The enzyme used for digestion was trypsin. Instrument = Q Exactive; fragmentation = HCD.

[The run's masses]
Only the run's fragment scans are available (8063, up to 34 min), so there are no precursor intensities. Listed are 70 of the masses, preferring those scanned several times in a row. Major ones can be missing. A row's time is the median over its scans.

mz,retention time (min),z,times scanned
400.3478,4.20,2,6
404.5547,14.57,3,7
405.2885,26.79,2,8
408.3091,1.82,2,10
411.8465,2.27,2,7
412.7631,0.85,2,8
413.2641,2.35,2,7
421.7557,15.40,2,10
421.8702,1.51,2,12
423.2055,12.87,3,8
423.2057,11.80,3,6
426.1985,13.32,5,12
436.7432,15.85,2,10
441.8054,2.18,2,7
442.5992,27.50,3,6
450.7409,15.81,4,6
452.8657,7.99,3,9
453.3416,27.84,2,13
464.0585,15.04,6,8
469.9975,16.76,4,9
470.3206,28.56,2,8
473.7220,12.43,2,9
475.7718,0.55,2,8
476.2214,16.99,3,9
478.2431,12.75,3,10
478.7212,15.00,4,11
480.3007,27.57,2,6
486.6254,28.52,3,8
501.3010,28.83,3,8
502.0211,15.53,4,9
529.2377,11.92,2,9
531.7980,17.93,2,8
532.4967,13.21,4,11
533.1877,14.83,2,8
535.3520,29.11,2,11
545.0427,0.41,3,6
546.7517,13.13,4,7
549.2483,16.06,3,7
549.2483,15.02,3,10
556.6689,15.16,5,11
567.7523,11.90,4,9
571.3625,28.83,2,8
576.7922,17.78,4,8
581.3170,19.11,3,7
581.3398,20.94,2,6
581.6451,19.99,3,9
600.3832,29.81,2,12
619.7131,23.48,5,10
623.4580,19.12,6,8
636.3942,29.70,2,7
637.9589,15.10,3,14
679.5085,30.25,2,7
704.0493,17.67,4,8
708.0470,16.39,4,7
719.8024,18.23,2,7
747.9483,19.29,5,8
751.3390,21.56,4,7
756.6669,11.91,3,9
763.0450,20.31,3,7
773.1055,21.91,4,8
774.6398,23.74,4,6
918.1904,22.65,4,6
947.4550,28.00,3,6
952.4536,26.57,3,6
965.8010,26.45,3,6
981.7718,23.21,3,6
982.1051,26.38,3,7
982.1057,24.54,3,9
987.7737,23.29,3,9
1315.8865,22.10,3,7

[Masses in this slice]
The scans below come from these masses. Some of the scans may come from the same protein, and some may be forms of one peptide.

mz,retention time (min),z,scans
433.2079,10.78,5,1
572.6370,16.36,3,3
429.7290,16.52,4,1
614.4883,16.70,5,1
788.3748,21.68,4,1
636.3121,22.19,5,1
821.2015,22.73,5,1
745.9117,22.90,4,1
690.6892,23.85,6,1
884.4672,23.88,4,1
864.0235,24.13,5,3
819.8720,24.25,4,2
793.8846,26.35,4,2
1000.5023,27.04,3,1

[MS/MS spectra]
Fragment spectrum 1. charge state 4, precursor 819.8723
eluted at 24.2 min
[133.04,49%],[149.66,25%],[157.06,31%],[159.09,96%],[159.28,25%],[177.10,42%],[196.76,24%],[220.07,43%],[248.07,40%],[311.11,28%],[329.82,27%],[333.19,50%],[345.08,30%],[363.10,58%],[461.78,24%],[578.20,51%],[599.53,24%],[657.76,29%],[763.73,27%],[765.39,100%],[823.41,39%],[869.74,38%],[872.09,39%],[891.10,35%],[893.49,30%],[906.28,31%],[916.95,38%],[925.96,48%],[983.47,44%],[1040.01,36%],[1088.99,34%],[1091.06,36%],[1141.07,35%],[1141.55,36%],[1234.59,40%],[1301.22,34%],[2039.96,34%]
Matched peaks: 333.19 y2 +WK | 765.39 y6 | 893.49 y7 +K | 248.07 b2 +C[Carbamidomethyl]S | 363.10 b3 +D | 345.08 b3-H2O | 133.04 a1 | 220.07 a2 | 159.09 Imm-W
Possible peptides:
  C[Carbamidomethyl]SDGWSFDATTLDDNGTMLFFKGEFVWK isolated at M+2 - tentative, 50%
  C[Carbamidomethyl]SDGWSFDATTLDDN[Deamidated]GTMLFFKGEFVWK isolated at M+1 - doubtful, 10%
  something else - tentative, 40%
The extra dalton could be deamidation or an isotope peak.

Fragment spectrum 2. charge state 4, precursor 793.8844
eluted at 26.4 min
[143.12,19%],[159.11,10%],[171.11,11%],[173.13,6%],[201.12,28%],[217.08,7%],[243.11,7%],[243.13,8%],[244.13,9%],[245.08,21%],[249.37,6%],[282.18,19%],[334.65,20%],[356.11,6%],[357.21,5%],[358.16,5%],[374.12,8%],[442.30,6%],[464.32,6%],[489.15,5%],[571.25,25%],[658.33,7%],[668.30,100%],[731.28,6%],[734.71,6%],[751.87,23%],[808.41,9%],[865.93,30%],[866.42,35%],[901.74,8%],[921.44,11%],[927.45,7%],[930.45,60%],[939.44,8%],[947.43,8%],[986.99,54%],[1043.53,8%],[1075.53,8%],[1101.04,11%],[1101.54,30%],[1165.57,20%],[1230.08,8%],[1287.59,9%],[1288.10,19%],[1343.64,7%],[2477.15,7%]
Matched peaks: 243.11 y2 +HS | 571.25 y6 | 668.30 y7 +P | 334.65 y7++ | 947.43 y10 +AAH | 1075.53 y11 +K | 751.87 y15++ | 808.41 y16++ +L | 865.93 y17++ +D | 930.45 y18++ +E | 986.99 y19++ +L | 658.33 y19+++ | 1043.53 y20++ +L | 1101.04 y21++ +D | 1165.57 y22++ +E | 1230.08 y23++ +E | 1287.59 y24++ +D | 901.74 y25+++ +E | 939.44 y26+++ +L | 201.12 b2 +LS | 357.21 b4 +VG | 921.44 y18-H2O++ | 282.18 b3-H2O | 173.13 a2 | 143.12 int(GL-CO) | 171.11 int(GL) | 217.08 int(ED-CO) | 243.13 int(LE) | 244.13 int(SVG) | 245.08 int(ED) | 356.11 int(EDE-H2O) | 358.16 int(LED) | 374.12 int(EDE) | 489.15 int(DEED) | 866.42 y17++ 13C | 1288.10 y24++ 13C
Possible peptides:
  LSVGLEDEEDLLEDLDQALKAAHPPSGSHS - confident, 99%

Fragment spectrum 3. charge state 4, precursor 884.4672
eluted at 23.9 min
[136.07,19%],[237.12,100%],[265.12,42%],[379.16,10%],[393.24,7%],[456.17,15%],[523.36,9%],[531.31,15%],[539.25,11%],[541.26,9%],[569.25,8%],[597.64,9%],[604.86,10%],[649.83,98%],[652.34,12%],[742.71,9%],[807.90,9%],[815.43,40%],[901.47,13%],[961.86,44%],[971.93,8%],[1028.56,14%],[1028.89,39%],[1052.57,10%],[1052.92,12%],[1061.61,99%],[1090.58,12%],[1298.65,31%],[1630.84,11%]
Matched peaks: 539.25 y4 | 652.34 y5 +L | 1061.61 y9 | 531.31 y9++ | 815.43 y14++ | 901.47 y16++ +TA | 961.86 y25+++ | 1028.56 y27+++ +SI | 265.12 b2 +TY | 379.16 b3 +N | 237.12 a2 | 456.17 int(PDEN) | 523.36 int(PAKIL) | 569.25 int(PDENI) | 136.07 Imm-Y | 1028.89 y27+++ 13C
Possible peptides:
  TYNASITLQQQLKELTAPDENIPAKILSYNR isolated at M+2 - leaning, 80%
  something else - doubtful, 20%

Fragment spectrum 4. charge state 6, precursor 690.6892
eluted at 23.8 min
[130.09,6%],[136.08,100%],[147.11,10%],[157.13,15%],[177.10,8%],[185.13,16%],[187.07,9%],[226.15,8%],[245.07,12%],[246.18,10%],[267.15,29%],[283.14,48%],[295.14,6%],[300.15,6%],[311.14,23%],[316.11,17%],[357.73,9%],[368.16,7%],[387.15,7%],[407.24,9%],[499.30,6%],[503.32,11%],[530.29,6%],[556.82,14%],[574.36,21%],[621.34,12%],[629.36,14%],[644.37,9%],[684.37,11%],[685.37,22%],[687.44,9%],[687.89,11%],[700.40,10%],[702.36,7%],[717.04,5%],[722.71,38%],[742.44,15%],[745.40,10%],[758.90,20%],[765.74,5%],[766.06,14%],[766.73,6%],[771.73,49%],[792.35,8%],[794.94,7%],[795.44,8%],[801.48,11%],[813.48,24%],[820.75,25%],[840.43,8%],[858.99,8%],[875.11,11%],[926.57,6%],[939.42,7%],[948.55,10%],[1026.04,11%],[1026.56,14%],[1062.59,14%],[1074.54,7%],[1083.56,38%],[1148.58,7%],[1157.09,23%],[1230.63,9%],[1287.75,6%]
Matched peaks: none
Possible peptides: none found

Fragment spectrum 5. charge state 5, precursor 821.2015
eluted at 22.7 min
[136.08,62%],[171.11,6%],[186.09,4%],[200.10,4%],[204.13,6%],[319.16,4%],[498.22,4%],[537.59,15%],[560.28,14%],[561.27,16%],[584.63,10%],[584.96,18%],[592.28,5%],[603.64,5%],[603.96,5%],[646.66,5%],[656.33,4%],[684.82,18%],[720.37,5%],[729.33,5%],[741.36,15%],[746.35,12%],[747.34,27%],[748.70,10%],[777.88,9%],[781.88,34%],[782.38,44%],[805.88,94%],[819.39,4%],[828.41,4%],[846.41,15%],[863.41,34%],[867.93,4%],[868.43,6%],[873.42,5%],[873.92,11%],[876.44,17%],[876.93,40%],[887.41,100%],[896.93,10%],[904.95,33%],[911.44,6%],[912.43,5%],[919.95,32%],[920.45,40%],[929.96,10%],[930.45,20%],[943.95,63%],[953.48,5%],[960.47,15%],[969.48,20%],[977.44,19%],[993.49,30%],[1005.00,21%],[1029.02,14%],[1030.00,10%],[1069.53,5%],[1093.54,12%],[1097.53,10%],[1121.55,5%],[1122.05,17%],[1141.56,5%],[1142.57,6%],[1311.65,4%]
Matched peaks: 720.37 y12++ | 819.39 b7 | 136.08 Imm-Y
Possible peptides:
  QELFPFGPGQGDLELEDGDDFVSPALELSGALRFYDR isolated at M+2 - tentative, 40%
  something else - tentative, 60%

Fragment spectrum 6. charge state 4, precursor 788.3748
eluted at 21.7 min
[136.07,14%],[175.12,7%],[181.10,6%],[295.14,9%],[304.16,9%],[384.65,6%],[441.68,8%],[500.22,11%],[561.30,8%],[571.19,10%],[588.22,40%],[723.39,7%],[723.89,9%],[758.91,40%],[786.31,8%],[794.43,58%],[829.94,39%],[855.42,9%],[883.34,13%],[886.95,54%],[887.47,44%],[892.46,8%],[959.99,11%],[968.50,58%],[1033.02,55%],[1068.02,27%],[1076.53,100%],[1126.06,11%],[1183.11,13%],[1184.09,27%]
Matched peaks: 175.12 y1 +R | 304.16 y2 +E | 561.30 y4 +KE | 723.39 y11++ | 758.91 y12++ +A | 794.43 y13++ +A | 829.94 y14++ +A | 886.95 y15++ +N | 968.50 y16++ +Y | 1033.02 y17++ +E | 1076.53 y18++ +S | 1126.06 y19++ +V | 1183.11 y20++ +N | 588.22 b5 | 786.31 b7 +PT | 959.99 y16-NH3++ | 1068.02 y18-NH3++ | 571.19 b5-NH3 | 883.34 b8-NH3 | 136.07 Imm-Y | 723.89 y11++ 13C
Possible peptides:
  QGNC[Carbamidomethyl]QPTNVSEYNAAALMELLREKEER - confident, 99%

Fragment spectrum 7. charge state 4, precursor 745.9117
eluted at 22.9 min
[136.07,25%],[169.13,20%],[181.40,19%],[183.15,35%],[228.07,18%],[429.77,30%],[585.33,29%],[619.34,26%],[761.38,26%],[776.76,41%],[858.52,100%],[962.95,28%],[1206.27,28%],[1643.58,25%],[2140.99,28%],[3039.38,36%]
Matched peaks: 858.52 y7 | 429.77 y7++ | 585.33 y10++ +PDV
Possible peptides:
  ASSPVPLPPVTHLDLTPSPDVPLTIMKR isolated at M+2 - tentative, 60%
  something else - tentative, 40%

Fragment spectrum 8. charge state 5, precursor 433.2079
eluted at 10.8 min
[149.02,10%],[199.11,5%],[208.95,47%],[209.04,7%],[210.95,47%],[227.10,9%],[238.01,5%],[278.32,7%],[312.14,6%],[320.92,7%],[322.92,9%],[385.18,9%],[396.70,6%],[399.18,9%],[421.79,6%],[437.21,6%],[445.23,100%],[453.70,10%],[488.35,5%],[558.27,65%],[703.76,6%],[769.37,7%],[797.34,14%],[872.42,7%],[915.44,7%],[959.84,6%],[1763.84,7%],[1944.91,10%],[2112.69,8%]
Matched peaks: 396.70 y7++ | 445.23 y8++ +P | 558.27 y10++ +PE | 797.34 b8 | 399.18 b8++ | 312.14 b9+++ +H | 872.42 y8-NH3 | 385.18 b4-H2O | 199.11 int(PE-CO) | 227.10 int(PE)
Possible peptides:
  AHHGEAGHHLPEPSSRETGR - fairly confident, 90%

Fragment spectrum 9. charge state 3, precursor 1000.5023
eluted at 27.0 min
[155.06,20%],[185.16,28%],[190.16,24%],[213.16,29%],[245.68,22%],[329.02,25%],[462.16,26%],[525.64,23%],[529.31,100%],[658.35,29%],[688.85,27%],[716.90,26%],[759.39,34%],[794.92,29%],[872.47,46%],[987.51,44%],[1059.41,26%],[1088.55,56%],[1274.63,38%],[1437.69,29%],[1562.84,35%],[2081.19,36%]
Matched peaks: 529.31 y5 | 658.35 y6 +E | 759.39 y7 +T | 872.47 y8 +I | 987.51 y9 +D | 1088.55 y10 +T | 1274.63 y11 +W | 1437.69 y12 +Y | 213.16 b2 +VI | 185.16 a2
Possible peptides:
  VIIGLAFDC[Carbamidomethyl]VDKMVYWTDITEPSIGR isolated at M+1 - fairly confident, 90%

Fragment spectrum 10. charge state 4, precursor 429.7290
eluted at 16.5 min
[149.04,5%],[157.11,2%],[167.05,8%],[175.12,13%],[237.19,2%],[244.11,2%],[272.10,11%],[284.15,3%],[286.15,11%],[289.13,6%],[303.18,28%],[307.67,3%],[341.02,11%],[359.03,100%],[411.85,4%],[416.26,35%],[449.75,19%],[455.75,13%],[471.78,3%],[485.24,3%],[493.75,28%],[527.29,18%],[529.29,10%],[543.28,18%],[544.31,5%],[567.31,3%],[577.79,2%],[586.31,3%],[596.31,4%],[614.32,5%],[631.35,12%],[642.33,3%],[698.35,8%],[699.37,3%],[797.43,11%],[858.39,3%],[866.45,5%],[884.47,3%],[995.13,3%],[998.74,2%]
Matched peaks: 175.12 y1 +R | 303.18 y2 +Q | 416.26 y3 +L | 544.31 y4 +Q | 631.35 y5 +S | 289.13 b2 +KC[Carbamidomethyl] | 493.75 b8++ | 543.28 b9++ +V | 157.11 y1-H2O | 286.15 y2-NH3 | 527.29 y4-NH3 | 614.32 y5-NH3 | 307.67 y5-NH3++ | 272.10 b2-NH3 | 485.24 b8-NH3++ | 577.79 b10-H2O++ | 698.35 b12-H2O++
Possible peptides:
  KC[Carbamidomethyl]PAIREMVSQLQR - confident, 99%

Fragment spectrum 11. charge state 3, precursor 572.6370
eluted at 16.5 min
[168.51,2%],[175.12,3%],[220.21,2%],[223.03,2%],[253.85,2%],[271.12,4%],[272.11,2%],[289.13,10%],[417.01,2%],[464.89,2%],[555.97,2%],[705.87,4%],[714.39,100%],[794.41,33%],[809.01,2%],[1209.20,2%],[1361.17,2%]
Matched peaks: 175.12 y1 +R | 714.39 y12++ | 794.41 y13++ +C[Carbamidomethyl] | 289.13 b2 +KC[Carbamidomethyl] | 705.87 y12-NH3++ | 271.12 b2-H2O | 272.11 b2-NH3
Possible peptides:
  KC[Carbamidomethyl]PAIREMVSQLQR - tentative, 60%
  something else - tentative, 40%

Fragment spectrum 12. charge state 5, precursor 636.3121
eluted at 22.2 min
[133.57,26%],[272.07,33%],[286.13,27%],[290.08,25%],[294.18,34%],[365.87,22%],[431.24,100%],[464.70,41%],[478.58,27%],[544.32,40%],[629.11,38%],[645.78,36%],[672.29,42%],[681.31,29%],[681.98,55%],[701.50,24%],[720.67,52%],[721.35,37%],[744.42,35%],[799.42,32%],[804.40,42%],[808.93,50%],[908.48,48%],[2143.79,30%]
Matched peaks: 294.18 y2 +FK | 431.24 y3 +H | 544.32 y4 +I | 804.40 y6 +EM | 744.42 y12++ | 808.93 y13++ +E | 908.48 y15++ +AQ | 290.08 b2 +EC[Carbamidomethyl] | 645.78 b10++ | 681.31 b11++ +A | 272.07 b2-H2O | 464.70 b7-H2O++ | 672.29 b11-H2O++
Possible peptides:
  EC[Carbamidomethyl]YLKHDLC[Carbamidomethyl]AAAQEN[Deamidated]TRVIVEMIHFK isolated at M+1 - leaning, 75%
  EC[Carbamidomethyl]YLKHDLC[Carbamidomethyl]AAAQENTRVIVEMIHFK isolated at M+2 - doubtful, 10%
  something else - doubtful, 15%
The extra dalton could be deamidation or an isotope peak.

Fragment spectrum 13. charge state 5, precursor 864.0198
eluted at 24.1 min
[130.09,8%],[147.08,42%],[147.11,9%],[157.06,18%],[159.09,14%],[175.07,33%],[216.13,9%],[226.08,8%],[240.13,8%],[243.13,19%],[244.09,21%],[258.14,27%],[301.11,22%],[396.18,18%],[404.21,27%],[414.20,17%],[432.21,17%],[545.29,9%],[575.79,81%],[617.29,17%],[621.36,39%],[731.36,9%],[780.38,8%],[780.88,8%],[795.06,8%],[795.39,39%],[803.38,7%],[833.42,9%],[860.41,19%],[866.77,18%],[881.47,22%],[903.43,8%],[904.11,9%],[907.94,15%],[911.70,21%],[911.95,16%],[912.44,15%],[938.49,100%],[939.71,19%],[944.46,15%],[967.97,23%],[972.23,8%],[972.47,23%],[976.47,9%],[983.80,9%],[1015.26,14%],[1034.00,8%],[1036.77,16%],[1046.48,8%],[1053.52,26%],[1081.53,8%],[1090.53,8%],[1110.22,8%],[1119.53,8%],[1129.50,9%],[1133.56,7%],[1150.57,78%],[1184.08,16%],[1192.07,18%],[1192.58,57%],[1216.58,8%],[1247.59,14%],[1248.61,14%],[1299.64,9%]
Matched peaks: 147.11 y1 +K | 621.36 y5 | 881.47 y7 +PY | 938.49 y8 +G | 1053.52 y9 +N[Deamidated] | 1150.57 y10 +P | 575.79 y10++ | 907.94 y15++ | 976.47 y16++ +H | 1192.07 y20++ | 795.06 y20+++ | 1248.61 y21++ +L | 175.07 b2 +SS | 432.21 b5 +SGL | 545.29 b6 +L | 860.41 b8 +EW | 130.09 y1-NH3 | 1133.56 y10-NH3 | 1247.59 y11-NH3 | 1081.53 y18-NH3++ | 157.06 b2-H2O | 244.09 b3-H2O | 301.11 b4-H2O | 414.20 b5-H2O | 147.08 a2 | 404.21 a5 | 216.13 int(SK) | 240.13 int(SGL-H2O) | 243.13 int(LE) | 258.14 int(SGL) | 159.09 Imm-W
Possible peptides:
  SSSGLLEWESKSDALETLGFLNHYQMKNPN[Deamidated]GPYPYTLK - fairly confident, 90%

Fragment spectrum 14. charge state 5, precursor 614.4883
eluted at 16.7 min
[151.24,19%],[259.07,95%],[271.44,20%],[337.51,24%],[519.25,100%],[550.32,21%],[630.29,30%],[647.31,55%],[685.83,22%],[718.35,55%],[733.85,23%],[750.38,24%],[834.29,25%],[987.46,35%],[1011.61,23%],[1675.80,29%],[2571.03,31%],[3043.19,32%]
Matched peaks: 519.25 y4 | 647.31 y5 +Q | 718.35 y6 +A | 630.29 y5-NH3 | 259.07 b2-H2O
Possible peptides:
  EM[Oxidation]VSQLQREC[Carbamidomethyl]YLKHDLC[Carbamidomethyl]AAAQENTR isolated at M+2 - tentative, 60%
  something else - tentative, 40%

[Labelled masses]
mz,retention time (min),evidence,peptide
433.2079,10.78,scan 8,AHHGEAGHHLPEPSSRETGR
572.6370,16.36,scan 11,KC[Carbamidomethyl]PAIREMVSQLQR (uncertain)
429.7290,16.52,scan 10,KC[Carbamidomethyl]PAIREMVSQLQR
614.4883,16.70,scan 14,EM[Oxidation]VSQLQREC[Carbamidomethyl]YLKHDLC[Carbamidomethyl]AAAQENTR isolated at M+2 (uncertain)
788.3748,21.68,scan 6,QGNC[Carbamidomethyl]QPTNVSEYNAAALMELLREKEER
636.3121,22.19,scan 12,EC[Carbamidomethyl]YLKHDLC[Carbamidomethyl]AAAQEN[Deamidated]TRVIVEMIHFK isolated at M+1 (uncertain)
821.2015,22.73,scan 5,QELFPFGPGQGDLELEDGDDFVSPALELSGALRFYDR isolated at M+2 (only a guess)
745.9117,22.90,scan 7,ASSPVPLPPVTHLDLTPSPDVPLTIMKR isolated at M+2 (uncertain)
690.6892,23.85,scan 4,not assigned
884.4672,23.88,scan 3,TYNASITLQQQLKELTAPDENIPAKILSYNR isolated at M+2 (uncertain)
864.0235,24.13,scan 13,SSSGLLEWESKSDALETLGFLNHYQMKNPN[Deamidated]GPYPYTLK
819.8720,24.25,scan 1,C[Carbamidomethyl]SDGWSFDATTLDDNGTMLFFKGEFVWK isolated at M+2 (only a guess)
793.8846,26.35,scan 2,LSVGLEDEEDLLEDLDQALKAAHPPSGSHS
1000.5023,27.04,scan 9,VIIGLAFDC[Carbamidomethyl]VDKMVYWTDITEPSIGR isolated at M+1